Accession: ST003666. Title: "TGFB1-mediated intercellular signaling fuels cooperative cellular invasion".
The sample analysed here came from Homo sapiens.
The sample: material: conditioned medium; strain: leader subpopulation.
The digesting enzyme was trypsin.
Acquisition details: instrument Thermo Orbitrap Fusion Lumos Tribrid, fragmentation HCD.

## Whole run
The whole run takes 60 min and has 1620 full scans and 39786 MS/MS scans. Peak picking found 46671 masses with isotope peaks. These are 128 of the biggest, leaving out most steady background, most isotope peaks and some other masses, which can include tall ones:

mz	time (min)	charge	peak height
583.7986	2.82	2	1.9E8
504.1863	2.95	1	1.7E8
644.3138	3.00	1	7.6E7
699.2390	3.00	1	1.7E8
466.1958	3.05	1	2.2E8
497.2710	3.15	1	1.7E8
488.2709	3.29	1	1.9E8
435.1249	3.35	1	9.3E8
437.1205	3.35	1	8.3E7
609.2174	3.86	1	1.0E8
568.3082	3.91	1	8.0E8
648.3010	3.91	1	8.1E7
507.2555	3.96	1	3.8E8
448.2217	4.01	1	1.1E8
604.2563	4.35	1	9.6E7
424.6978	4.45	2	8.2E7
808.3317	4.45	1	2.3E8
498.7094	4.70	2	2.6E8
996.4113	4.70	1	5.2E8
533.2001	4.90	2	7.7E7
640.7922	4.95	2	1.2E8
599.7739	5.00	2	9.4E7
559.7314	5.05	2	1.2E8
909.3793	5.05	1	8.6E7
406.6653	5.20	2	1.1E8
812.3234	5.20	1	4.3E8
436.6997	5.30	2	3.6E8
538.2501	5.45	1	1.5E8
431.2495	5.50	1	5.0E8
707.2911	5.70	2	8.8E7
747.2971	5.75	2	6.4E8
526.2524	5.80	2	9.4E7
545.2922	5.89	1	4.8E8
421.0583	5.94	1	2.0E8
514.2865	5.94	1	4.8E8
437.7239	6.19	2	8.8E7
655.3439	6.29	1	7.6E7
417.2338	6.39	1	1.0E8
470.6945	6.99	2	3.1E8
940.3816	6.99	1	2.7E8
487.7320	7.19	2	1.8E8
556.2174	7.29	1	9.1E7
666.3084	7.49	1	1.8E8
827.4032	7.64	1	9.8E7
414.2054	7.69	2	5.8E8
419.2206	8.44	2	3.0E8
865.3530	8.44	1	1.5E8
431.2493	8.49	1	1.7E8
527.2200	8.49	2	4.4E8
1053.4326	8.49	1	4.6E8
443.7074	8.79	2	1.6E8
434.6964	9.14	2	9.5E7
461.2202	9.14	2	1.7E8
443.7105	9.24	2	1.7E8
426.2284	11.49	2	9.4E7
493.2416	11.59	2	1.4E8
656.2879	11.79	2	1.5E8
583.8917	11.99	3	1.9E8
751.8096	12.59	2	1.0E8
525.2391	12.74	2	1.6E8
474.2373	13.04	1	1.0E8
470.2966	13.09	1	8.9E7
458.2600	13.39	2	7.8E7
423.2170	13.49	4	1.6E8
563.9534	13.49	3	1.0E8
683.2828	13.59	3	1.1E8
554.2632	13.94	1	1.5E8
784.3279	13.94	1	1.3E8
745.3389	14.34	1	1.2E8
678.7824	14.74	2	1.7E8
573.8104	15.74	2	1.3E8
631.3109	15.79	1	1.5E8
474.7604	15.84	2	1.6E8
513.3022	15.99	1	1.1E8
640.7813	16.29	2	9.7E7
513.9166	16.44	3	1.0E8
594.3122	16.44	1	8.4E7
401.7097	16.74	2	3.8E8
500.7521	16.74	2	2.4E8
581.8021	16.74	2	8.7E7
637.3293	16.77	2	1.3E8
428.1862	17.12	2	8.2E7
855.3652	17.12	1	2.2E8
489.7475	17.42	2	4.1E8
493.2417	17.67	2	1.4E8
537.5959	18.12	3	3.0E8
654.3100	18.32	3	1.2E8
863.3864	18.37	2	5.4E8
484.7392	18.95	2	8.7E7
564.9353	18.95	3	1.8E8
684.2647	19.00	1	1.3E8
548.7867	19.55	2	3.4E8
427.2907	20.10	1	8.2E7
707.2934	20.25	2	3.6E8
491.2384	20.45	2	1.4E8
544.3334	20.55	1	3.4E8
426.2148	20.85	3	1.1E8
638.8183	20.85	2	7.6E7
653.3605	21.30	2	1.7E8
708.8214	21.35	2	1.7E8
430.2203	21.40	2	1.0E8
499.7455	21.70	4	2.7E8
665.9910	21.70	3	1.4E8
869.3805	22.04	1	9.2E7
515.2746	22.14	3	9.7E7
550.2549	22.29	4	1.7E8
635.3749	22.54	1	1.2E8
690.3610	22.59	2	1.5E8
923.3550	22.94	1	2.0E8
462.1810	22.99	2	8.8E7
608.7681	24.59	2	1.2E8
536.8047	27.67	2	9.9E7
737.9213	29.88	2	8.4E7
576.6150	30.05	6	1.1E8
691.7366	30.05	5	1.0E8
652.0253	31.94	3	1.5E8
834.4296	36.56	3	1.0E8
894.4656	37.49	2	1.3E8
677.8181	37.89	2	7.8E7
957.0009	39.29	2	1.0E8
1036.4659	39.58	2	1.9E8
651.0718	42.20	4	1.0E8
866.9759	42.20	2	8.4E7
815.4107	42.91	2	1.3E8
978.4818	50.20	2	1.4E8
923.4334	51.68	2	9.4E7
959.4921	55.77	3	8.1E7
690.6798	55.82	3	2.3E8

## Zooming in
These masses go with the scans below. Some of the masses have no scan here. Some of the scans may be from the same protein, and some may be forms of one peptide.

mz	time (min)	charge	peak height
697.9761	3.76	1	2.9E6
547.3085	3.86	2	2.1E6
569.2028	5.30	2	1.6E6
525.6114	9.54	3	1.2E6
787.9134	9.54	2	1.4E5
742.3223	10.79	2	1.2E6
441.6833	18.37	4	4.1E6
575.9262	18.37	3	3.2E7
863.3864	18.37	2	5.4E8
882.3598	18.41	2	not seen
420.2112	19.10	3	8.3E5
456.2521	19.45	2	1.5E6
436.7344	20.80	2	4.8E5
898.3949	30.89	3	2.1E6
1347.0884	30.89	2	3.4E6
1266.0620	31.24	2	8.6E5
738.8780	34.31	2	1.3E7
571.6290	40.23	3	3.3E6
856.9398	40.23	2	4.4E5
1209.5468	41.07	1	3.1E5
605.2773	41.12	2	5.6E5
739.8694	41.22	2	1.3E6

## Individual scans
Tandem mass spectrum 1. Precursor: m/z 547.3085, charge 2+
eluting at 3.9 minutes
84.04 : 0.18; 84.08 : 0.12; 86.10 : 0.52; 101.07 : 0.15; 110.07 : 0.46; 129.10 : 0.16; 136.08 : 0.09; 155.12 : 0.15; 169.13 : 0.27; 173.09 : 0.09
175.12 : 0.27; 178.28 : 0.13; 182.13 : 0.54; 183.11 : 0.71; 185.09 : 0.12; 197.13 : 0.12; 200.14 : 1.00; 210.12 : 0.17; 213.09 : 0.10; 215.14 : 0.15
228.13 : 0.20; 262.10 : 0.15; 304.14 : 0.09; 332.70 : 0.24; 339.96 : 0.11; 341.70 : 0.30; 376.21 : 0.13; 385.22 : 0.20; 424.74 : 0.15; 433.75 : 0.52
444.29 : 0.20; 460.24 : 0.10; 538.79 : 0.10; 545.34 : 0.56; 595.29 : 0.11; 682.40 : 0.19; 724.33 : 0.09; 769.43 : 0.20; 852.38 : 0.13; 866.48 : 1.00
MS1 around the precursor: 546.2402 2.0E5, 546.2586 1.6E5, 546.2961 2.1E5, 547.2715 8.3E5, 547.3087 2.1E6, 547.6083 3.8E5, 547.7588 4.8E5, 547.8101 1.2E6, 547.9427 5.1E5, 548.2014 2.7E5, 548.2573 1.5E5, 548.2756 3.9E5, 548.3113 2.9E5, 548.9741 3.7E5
Assigned peaks: 175.12: y1, 444.29: y4, 545.34: y5, 682.40: y6, 341.70: y6^2+, 769.43: y7, 385.22: y7^2+, 866.48: y8, 433.75: y8^2+, 228.13: b2, 332.70: y6-H2O^2+, 376.21: y7-H2O^2+, 210.12: b2-H2O, 101.07: a1, 200.14: a2, 538.79: prec-NH3^2+, 169.13: int. VP-CO, 185.09: int. PS, 197.13: int. VP, 84.04: imm(Q-NH3), 110.07: imm(H)
Call: QVPSHTVVAR
Assignment confidence: almost certain

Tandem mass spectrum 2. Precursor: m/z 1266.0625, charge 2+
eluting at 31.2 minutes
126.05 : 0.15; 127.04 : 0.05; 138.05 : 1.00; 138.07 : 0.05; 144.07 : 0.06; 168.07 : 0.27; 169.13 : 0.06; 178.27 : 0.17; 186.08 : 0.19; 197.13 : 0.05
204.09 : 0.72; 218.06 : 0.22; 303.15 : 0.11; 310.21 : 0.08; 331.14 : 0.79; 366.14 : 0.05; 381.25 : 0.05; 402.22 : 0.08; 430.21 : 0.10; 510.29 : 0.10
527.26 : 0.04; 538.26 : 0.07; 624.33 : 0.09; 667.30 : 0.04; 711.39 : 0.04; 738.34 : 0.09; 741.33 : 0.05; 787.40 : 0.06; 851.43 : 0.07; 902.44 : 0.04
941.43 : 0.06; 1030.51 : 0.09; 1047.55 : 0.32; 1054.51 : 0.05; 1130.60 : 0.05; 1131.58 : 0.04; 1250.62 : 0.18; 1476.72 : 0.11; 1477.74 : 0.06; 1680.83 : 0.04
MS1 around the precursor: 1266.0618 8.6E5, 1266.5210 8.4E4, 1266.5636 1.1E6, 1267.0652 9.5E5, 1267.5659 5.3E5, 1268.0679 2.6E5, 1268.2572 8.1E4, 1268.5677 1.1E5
Assigned peaks: none
Call: unassigned

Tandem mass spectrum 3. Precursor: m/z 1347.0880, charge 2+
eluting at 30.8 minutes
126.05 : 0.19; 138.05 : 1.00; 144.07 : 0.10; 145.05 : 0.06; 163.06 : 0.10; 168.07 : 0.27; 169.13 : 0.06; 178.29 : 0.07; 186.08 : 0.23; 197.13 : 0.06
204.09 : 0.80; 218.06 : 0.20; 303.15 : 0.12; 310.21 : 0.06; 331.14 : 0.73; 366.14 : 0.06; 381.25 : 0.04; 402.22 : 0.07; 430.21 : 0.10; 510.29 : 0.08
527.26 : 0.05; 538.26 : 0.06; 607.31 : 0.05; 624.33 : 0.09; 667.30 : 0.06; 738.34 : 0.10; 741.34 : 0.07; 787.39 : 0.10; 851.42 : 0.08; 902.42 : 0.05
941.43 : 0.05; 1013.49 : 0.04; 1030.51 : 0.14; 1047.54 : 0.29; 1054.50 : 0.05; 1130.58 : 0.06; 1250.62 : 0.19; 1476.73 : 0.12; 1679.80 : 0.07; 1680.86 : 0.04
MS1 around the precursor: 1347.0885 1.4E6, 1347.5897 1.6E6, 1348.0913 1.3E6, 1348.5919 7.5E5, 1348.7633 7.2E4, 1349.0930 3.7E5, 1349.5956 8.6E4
Assigned peaks: 538.26: y4, 667.30: y5, 738.34: y6, 851.42: y7, 1047.54: y9, 218.06: b2, 331.14: b3, 430.21: b4, 527.26: b5, 1030.51: y9-NH3, 303.15: a3, 402.22: a4, 138.05: ox HexNAc fragment, 144.07: ox HexNAc fragment, 168.07: ox HexNAc-2H2O, 186.08: ox HexNAc-H2O, 204.09: ox HexNAc, 366.14: ox HexHexNAc, 1476.73: Y0, 1679.80: Y1, 169.13: int. VP-CO, 197.13: int. VP, 310.21: int. LVP, 381.25: int. PVLA, 510.29: int. PVLAE, 624.33: int. PVLAEN
Call: C[Carbamidomethyl]GLVPVLAENYN[Glycan:HexNAc2Hex5]K
Assignment confidence: highly likely

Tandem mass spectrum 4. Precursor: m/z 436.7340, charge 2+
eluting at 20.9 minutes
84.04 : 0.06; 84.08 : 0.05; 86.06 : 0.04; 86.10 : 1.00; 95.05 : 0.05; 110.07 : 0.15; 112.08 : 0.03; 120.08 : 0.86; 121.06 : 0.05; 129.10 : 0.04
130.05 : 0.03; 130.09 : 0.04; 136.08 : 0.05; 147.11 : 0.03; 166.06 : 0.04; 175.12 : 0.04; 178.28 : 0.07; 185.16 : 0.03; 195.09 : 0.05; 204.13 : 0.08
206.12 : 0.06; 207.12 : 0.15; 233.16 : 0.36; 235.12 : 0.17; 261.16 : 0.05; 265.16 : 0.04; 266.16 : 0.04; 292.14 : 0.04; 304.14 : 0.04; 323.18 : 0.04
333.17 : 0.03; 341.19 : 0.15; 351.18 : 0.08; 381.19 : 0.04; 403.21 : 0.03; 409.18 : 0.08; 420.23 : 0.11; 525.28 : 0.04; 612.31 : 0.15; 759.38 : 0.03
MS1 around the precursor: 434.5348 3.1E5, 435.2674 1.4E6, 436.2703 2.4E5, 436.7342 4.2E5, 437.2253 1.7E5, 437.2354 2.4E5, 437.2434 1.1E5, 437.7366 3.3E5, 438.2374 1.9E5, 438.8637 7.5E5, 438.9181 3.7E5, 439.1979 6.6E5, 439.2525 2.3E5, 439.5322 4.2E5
Assigned peaks: 147.11: y1, 204.13: y2, 341.19: y3, 525.28: y5, 612.31: y6, 759.38: y7, 261.16: b2, 129.10: y1-H2O, 130.09: y1-NH3, 323.18: y3-H2O, 420.23: y4-H2O, 233.16: a2, 195.09: int. HG, 207.12: int. PH-CO, 235.12: int. PH, 292.14: int. PHG, 409.18: int. SSPH, 84.08: imm(K-NH3), 86.10: imm(L/I), 110.07: imm(H), 120.08: imm(F)
Call: LFSSPHGK
Assignment confidence: almost certain

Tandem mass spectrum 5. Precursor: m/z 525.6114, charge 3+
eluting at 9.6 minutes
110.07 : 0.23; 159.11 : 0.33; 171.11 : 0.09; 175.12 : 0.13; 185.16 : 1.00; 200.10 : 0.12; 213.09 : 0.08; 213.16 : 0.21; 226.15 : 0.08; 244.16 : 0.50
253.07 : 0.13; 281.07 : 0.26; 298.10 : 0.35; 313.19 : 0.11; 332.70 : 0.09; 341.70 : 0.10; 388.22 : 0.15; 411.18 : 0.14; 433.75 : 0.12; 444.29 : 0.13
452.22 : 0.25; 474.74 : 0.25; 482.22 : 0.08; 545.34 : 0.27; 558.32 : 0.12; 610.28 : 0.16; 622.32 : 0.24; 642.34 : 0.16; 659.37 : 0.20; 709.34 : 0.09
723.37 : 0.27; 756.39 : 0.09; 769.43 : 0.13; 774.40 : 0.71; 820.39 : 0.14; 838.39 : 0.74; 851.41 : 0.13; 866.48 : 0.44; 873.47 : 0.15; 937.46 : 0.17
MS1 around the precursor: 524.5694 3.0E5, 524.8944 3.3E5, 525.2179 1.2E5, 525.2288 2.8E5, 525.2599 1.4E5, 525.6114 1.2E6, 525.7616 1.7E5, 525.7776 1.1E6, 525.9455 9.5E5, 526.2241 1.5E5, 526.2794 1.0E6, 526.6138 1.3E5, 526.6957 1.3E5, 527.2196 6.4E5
Against scan 1, this peptide measures about 481.21 Da heavier. Shared peaks include that scan's y1, y4, y5, y6^2+, y7, y8 and y8^2+. Moved by the same mass: that scan's b2 to 709.34 (b6 here).
Assigned peaks: 175.12: y1, 444.29: y4, 545.34: y5, 341.70: y6^2+, 769.43: y7, 866.48: y8, 433.75: y8^2+, 298.10: b2, 411.18: b3, 482.22: b4, 610.28: b5, 709.34: b6, 332.70: y6-H2O^2+, 313.19: int. LAQ, 110.07: imm(H)
Call: C[Carbamidomethyl]HLAQVPSHTVVAR
Assignment confidence: almost certain

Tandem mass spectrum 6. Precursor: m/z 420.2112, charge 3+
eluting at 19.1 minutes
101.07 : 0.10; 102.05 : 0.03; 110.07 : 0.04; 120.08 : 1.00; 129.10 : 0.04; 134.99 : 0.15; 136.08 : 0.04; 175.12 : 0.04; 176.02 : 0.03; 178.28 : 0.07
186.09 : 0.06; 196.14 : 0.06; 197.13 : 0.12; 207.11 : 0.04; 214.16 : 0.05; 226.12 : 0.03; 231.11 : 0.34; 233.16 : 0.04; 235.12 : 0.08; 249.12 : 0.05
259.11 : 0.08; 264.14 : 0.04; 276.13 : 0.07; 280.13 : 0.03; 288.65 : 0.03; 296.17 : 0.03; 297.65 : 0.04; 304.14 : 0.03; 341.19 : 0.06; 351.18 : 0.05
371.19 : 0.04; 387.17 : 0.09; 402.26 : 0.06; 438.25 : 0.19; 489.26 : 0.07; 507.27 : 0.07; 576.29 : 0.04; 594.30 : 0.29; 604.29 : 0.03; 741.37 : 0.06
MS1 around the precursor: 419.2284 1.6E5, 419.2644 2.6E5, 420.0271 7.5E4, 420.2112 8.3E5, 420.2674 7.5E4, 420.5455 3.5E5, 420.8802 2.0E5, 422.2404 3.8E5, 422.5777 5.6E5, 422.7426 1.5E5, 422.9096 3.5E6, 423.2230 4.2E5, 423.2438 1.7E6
Assigned peaks: 341.19: y3, 438.25: y4, 507.27: y5, 594.30: y6, 297.65: y6^2+, 741.37: y7, 371.19: y7^2+, 129.10: y1-H2O, 489.26: y5-H2O, 576.29: y6-H2O, 288.65: y6-H2O^2+, 259.11: b2-H2O, 387.17: b3-H2O, 102.05: a1, 249.12: a2, 235.12: int. PH, 276.13: int. FQ, 101.07: imm(Q), 110.07: imm(H), 120.08: imm(F)
Call: EFQLFSS[Dehydrated]PHGK
Assignment confidence: highly likely

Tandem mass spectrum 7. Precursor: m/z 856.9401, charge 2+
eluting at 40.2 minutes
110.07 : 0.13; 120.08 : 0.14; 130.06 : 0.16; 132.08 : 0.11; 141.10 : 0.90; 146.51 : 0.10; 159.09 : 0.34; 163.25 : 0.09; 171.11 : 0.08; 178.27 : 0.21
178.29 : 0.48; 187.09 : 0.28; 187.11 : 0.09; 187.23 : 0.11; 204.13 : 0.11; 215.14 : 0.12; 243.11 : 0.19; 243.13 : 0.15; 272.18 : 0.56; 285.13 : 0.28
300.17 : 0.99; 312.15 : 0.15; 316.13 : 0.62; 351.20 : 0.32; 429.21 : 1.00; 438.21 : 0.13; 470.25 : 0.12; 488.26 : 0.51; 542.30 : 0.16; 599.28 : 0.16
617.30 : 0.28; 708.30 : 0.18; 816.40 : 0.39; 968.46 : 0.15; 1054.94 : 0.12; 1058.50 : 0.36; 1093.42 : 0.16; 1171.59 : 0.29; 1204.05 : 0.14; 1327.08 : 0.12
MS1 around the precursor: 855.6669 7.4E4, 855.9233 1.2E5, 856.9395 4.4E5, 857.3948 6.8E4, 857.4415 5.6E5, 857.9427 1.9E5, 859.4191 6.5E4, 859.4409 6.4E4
Assigned peaks: 204.13: y2, 351.20: y3, 488.26: y4, 617.30: y5, 816.40: y7, 1058.50: y9, 1171.59: y10, 300.17: b2, 429.21: b3, 542.30: b4, 187.11: y2-NH3, 470.25: y4-H2O, 272.18: a2, 215.14: int. EL-CO, 243.11: int. NQ, 243.13: int. EL, 285.13: int. HF, 316.13: int. WE, 110.07: imm(H), 120.08: imm(F), 159.09: imm(W)
Call: IWELLNQAQEHFGK
Assignment confidence: almost certain

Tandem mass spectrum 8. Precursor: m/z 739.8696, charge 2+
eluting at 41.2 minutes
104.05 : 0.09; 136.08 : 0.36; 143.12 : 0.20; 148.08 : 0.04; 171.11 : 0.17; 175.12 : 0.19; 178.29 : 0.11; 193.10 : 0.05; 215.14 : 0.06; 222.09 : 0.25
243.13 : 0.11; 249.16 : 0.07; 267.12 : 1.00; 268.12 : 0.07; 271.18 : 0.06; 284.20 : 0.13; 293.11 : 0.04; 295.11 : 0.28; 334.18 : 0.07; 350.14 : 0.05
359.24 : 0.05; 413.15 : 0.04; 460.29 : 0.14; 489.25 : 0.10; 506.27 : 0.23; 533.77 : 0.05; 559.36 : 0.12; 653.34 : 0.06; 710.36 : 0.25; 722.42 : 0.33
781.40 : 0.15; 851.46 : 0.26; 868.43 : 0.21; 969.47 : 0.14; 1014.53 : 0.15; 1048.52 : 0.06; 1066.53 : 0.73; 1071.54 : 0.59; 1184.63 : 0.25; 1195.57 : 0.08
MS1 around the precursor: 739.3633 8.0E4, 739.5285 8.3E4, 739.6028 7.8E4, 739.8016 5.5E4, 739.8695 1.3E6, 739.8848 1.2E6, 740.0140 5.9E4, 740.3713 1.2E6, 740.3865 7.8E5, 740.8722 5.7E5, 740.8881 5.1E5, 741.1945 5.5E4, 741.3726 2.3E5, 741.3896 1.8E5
Assigned peaks: 175.12: y1, 359.24: y3, 460.29: y4, 559.36: y5, 722.42: y6, 851.46: y7, 1014.53: y8, 1071.54: y9, 1184.63: y10, 295.11: b2, 271.18: y2-NH3, 267.12: a2, 143.12: int. LG-CO, 171.11: int. LG, 293.11: int. YE, 334.18: int. YLG, 350.14: int. GYE, 104.05: imm(M), 136.08: imm(Y)
Call: MYLGYEYVTAIR
Assignment confidence: almost certain

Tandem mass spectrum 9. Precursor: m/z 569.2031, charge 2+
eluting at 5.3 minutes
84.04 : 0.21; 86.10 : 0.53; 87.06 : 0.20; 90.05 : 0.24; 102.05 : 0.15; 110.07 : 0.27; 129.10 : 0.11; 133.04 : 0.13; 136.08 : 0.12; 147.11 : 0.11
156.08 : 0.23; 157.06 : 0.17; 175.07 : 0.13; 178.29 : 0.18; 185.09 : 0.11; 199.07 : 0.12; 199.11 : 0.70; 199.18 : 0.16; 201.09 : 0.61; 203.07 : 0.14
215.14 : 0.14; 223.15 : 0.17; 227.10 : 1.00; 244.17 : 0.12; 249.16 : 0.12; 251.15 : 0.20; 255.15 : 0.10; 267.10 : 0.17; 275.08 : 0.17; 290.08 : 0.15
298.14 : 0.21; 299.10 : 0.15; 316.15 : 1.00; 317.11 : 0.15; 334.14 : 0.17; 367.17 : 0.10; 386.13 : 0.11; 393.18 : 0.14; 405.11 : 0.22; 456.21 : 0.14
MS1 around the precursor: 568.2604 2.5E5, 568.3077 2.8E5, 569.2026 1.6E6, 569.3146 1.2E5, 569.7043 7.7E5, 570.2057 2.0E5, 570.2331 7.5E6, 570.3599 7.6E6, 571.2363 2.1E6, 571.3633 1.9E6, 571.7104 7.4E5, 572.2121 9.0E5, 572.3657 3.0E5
Assigned peaks: 90.05: y1, 316.15: y3, 203.07: b2, 317.11: b3, 201.09: y2-H2O, 298.14: y3-H2O, 299.10: b3-H2O, 175.07: a2, 405.11: int. C[Carbamidomethyl]ED, 84.04: imm(E-H2O), 87.06: imm(N), 102.05: imm(E), 133.04: imm(C(cam))
Call: SDNC[Carbamidomethyl]EDTPEA
Assignment confidence: about even

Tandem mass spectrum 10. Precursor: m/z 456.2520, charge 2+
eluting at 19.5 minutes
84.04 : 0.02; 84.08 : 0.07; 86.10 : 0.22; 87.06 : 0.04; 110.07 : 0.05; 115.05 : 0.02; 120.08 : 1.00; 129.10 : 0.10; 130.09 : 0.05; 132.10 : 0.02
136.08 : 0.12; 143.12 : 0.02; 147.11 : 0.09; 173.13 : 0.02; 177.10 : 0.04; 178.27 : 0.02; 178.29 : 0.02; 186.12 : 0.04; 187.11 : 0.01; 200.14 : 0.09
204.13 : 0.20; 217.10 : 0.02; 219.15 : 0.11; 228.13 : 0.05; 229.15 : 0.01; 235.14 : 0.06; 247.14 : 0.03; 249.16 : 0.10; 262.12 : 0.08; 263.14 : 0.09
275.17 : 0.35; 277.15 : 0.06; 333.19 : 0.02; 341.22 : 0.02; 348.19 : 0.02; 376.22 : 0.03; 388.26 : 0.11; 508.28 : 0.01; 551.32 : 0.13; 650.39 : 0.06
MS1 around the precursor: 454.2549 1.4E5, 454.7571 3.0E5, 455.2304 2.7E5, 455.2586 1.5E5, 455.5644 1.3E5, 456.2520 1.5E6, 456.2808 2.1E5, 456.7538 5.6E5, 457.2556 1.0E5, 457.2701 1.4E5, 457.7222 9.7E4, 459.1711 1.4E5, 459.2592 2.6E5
Assigned peaks: 147.11: y1, 204.13: y2, 275.17: y3, 388.26: y4, 551.32: y5, 650.39: y6, 115.05: b2, 262.12: b3, 129.10: y1-H2O, 130.09: y1-NH3, 186.12: y2-H2O, 187.11: y2-NH3, 87.06: a2, 219.15: int. FV-CO, 235.14: int. VY-CO, 247.14: int. FV, 249.16: int. YI-CO, 263.14: int. VY, 277.15: int. YI, 348.19: int. YIA, 376.22: int. VYI, 84.08: imm(K-NH3), 86.10: imm(L/I), 120.08: imm(F), 136.08: imm(Y)
Call: GGFVYIAGK
Assignment confidence: almost certain

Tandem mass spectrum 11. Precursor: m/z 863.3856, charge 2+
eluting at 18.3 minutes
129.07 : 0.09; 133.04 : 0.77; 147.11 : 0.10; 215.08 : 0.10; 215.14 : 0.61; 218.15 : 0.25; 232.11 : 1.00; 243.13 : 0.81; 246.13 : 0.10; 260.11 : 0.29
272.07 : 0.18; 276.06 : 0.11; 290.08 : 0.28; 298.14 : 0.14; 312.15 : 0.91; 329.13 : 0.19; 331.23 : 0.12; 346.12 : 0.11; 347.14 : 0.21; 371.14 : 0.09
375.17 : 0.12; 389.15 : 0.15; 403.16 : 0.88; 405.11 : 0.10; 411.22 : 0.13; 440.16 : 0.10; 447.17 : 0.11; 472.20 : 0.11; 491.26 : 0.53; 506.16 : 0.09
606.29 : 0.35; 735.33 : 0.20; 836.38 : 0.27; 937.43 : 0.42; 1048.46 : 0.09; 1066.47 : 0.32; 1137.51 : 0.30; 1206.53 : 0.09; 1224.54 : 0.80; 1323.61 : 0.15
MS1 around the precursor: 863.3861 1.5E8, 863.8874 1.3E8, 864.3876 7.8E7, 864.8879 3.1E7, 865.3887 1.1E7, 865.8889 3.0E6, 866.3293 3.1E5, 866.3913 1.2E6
Assigned peaks: 147.11: y1, 218.15: y2, 331.23: y3, 491.26: y4, 606.29: y5, 735.33: y6, 836.38: y7, 937.43: y8, 1066.47: y9, 1137.51: y10, 1224.54: y11, 1323.61: y12, 243.13: b2, 403.16: b3, 1048.46: y9-H2O, 1206.53: y11-H2O, 215.14: a2, 375.17: a3, 232.11: int. C[Carbamidomethyl]V-CO, 260.11: int. C[Carbamidomethyl]V, 272.07: int. EC[Carbamidomethyl]-H2O, 276.06: int. DC[Carbamidomethyl], 290.08: int. EC[Carbamidomethyl], 329.13: int. C[Carbamidomethyl]VS-H2O, 346.12: int. TED, 347.14: int. C[Carbamidomethyl]VS, 405.11: int. EDC[Carbamidomethyl], 447.17: int. TTED, 506.16: int. TEDC[Carbamidomethyl], 133.04: imm(C(cam))
Call: IEC[Carbamidomethyl]VSAETTEDC[Carbamidomethyl]IAK
Assignment confidence: almost certain

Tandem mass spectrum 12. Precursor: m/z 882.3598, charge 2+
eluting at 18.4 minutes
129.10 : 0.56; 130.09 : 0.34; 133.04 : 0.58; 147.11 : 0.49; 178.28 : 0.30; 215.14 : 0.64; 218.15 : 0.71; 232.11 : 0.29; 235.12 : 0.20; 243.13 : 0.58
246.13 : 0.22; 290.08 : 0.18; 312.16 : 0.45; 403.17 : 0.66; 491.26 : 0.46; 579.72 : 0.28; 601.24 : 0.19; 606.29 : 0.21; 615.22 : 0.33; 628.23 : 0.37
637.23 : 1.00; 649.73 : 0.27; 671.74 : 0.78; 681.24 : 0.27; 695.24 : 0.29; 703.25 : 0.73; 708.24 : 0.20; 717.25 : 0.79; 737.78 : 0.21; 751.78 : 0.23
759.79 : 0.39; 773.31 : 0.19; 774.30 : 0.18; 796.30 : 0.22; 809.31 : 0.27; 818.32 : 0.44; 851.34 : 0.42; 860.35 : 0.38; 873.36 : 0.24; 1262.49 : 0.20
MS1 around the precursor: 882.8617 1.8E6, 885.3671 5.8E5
Relative to scan 11, this peptide measures about 37.95 Da heavier. The peaks in common include that scan's b2, b3, y1, y2, y4 and y5. Shifted by that mass: scan 11's y11 to 1262.49.
Assigned peaks: 147.11: y1, 218.15: y2, 491.26: y4, 606.29: y5, 1262.49: y11, 243.13: b2, 403.17: b3, 129.10: y1-H2O, 130.09: y1-NH3, 579.72: y10-NH3^2+, 215.14: a2, 133.04: imm(C(cam))
Call: IEC[Carbamidomethyl]VSAETTEDC[Carbamidomethyl]IAK with a calcium ion in place of two protons (+37.947 Da) (unlocalised)
Assignment confidence: highly likely

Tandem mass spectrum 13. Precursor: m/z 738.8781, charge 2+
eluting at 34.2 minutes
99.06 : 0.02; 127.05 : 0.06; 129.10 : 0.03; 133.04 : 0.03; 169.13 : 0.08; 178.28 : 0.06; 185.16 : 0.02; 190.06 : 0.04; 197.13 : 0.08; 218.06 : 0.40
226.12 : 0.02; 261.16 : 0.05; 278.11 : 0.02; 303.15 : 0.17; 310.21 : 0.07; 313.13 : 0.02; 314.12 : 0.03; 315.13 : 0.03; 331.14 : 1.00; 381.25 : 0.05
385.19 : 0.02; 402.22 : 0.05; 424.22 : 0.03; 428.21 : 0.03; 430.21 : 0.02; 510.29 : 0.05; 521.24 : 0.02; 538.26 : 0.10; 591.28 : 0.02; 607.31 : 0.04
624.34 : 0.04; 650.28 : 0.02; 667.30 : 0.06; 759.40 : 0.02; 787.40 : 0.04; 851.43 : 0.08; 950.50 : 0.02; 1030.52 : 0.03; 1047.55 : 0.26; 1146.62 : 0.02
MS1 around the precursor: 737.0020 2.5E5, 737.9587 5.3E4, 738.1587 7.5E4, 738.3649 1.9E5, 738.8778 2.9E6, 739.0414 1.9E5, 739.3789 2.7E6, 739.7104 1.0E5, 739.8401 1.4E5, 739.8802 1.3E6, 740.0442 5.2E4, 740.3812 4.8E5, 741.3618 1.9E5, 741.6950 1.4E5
Assigned peaks: 261.16: y2, 424.22: y3, 538.26: y4, 667.30: y5, 851.43: y7, 950.50: y8, 1047.55: y9, 1146.62: y10, 218.06: b2, 331.14: b3, 430.21: b4, 129.10: y1-H2O, 521.24: y4-NH3, 650.28: y5-NH3, 1030.52: y9-NH3, 313.13: b3-H2O, 133.04: a1, 190.06: a2, 303.15: a3, 402.22: a4, 169.13: int. VP-CO, 197.13: int. VP, 278.11: int. NY, 310.21: int. LVP, 315.13: int. AEN, 381.25: int. PVLA, 510.29: int. PVLAE, 624.34: int. PVLAEN
Call: C[Carbamidomethyl]GLVPVLAENYNK
Assignment confidence: almost certain

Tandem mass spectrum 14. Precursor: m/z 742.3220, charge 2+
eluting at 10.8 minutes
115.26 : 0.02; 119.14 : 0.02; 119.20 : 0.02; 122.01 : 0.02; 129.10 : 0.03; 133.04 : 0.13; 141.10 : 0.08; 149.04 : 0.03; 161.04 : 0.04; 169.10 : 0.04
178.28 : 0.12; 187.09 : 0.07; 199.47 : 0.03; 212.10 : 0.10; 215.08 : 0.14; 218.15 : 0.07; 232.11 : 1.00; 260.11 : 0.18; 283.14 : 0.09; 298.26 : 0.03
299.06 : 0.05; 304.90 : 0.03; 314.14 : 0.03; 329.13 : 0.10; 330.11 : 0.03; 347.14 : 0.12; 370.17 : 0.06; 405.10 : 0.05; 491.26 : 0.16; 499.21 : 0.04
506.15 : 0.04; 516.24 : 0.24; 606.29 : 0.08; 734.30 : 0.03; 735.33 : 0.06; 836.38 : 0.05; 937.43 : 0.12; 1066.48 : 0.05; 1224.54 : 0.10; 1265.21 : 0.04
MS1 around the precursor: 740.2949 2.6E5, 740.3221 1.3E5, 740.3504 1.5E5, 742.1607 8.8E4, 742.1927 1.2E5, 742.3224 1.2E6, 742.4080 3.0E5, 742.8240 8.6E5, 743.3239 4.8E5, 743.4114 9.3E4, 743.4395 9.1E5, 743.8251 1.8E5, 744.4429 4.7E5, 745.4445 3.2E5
Relative to scan 11, the neutral mass is about 242.13 Da lighter. Shared peaks include scan 11's y2, y4, y5, y6, y7, y8 and y11.
Assigned peaks: 218.15: y2, 491.26: y4, 606.29: y5, 735.33: y6, 836.38: y7, 937.43: y8, 1224.54: y11, 260.11: b2, 347.14: b3, 129.10: y1-H2O, 329.13: b3-H2O, 133.04: a1, 232.11: a2, 405.10: int. EDC[Carbamidomethyl], 506.15: int. TEDC[Carbamidomethyl]
Call: C[Carbamidomethyl]VSAETTEDC[Carbamidomethyl]IAK
Assignment confidence: almost certain

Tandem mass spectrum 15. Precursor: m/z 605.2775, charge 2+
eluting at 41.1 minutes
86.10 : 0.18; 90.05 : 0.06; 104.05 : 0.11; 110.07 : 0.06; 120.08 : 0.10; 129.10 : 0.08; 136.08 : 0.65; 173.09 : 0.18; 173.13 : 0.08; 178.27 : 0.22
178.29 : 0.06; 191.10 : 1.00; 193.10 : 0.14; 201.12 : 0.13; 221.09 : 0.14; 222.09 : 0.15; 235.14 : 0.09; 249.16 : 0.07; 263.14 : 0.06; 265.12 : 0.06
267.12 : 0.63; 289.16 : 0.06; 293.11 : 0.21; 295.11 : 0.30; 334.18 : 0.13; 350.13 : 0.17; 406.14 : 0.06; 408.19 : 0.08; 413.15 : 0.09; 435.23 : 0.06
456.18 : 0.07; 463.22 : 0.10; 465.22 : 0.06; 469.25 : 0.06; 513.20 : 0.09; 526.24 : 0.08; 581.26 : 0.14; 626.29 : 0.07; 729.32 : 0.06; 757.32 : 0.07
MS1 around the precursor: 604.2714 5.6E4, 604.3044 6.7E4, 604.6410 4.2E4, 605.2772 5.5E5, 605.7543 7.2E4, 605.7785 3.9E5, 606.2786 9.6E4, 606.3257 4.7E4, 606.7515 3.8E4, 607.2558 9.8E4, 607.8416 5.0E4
Compared with scan 8, the neutral mass is about 269.18 Da lighter. Shared peaks include that scan's b2. Shifted by that mass: scan 8's y3 to 90.05 (y1 here), y4 to 191.10 (y2 here).
Assigned peaks: 90.05: y1, 191.10: y2, 295.11: b2, 408.19: b3, 757.32: b6, 173.09: y2-H2O, 435.23: y4-H2O, 267.12: a2, 729.32: a6, 173.13: int. VT-CO, 193.10: int. GY-CO, 201.12: int. VT, 221.09: int. GY, 235.14: int. YV-CO, 263.14: int. YV, 265.12: int. YE-CO, 293.11: int. YE, 334.18: int. YLG, 350.13: int. GYE, 456.18: int. YEY, 463.22: int. LGYE, 513.20: int. GYEY, 86.10: imm(L/I), 104.05: imm(M), 136.08: imm(Y)
Call: MYLGYEYVTA
Assignment confidence: almost certain

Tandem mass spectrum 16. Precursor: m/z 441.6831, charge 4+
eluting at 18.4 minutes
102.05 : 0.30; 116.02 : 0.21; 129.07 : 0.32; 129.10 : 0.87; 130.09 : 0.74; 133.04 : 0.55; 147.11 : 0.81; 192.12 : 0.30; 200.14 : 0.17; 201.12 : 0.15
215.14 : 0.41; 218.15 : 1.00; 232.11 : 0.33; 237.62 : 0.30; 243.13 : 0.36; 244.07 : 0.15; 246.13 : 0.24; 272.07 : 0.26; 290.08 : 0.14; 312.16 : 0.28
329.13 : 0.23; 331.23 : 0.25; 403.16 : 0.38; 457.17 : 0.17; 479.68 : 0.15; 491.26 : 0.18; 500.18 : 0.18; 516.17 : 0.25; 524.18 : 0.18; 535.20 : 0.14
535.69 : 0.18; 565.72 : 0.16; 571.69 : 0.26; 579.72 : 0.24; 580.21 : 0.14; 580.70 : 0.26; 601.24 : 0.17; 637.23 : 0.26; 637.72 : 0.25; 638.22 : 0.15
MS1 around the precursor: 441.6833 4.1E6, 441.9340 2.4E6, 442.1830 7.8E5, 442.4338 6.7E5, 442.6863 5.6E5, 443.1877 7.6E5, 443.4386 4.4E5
Assigned peaks: 147.11: y1, 218.15: y2, 331.23: y3, 491.26: y4, 243.13: b2, 403.16: b3, 129.10: y1-H2O, 130.09: y1-NH3, 200.14: y2-H2O, 201.12: y2-NH3, 237.62: y4-NH3^2+, 479.68: y8-NH3^2+, 579.72: y10-NH3^2+, 215.14: a2, 272.07: int. EC[Carbamidomethyl]-H2O, 290.08: int. EC[Carbamidomethyl], 102.05: imm(E), 133.04: imm(C(cam))
Call: IEC[Carbamidomethyl]VSAETTEDC[Carbamidomethyl]IAK with a calcium ion in place of two protons (+37.947 Da); the site is not settled
Assignment confidence: about even

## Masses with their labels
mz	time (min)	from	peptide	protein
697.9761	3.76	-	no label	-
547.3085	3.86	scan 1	QVPSHTVVAR	TF
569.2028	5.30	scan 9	SDNC[Carbamidomethyl]EDTPEA (only a guess)	TF, if the peptide is right
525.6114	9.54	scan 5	C[Carbamidomethyl]HLAQVPSHTVVAR	TF
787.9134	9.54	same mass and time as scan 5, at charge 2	C[Carbamidomethyl]HLAQVPSHTVVAR	TF
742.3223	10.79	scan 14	C[Carbamidomethyl]VSAETTEDC[Carbamidomethyl]IAK	TF
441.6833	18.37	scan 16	IEC[Carbamidomethyl]VSAETTEDC[Carbamidomethyl]IAK with a calcium ion in place of two protons (+37.947 Da); the site is not settled (only a guess)	TF, if the peptide is right
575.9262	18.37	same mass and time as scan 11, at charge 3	IEC[Carbamidomethyl]VSAETTEDC[Carbamidomethyl]IAK	TF
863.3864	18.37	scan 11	IEC[Carbamidomethyl]VSAETTEDC[Carbamidomethyl]IAK	TF
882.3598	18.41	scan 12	IEC[Carbamidomethyl]VSAETTEDC[Carbamidomethyl]IAK + a calcium ion in place of two protons (+37.947 Da) (site open)	TF
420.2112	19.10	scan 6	EFQLFSS[Dehydrated]PHGK	TF
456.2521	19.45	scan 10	GGFVYIAGK	TF
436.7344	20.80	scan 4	LFSSPHGK	TF
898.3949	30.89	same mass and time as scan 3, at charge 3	C[Carbamidomethyl]GLVPVLAENYN[Glycan:HexNAc2Hex5]K	TF
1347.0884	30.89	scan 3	C[Carbamidomethyl]GLVPVLAENYN[Glycan:HexNAc2Hex5]K	TF
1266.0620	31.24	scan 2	no label	-
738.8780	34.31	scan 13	C[Carbamidomethyl]GLVPVLAENYNK	TF
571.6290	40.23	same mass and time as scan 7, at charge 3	IWELLNQAQEHFGK	TF
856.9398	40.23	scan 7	IWELLNQAQEHFGK	TF
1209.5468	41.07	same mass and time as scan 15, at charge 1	MYLGYEYVTA	TF
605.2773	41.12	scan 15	MYLGYEYVTA	TF
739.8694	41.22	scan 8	MYLGYEYVTAIR	TF

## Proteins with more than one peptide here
- Scans 1, 3, 4, 5, 6, 7, 8, 10, 11, 12, 13, 14 and 15: 11 peptides of Serotransferrin (TF, P02787). These scans cover residues 260-273, 282-295, 300-310, 332-343, 385-399 and 412-433 of its 698 residues. Scans 9 and 16 may belong here too.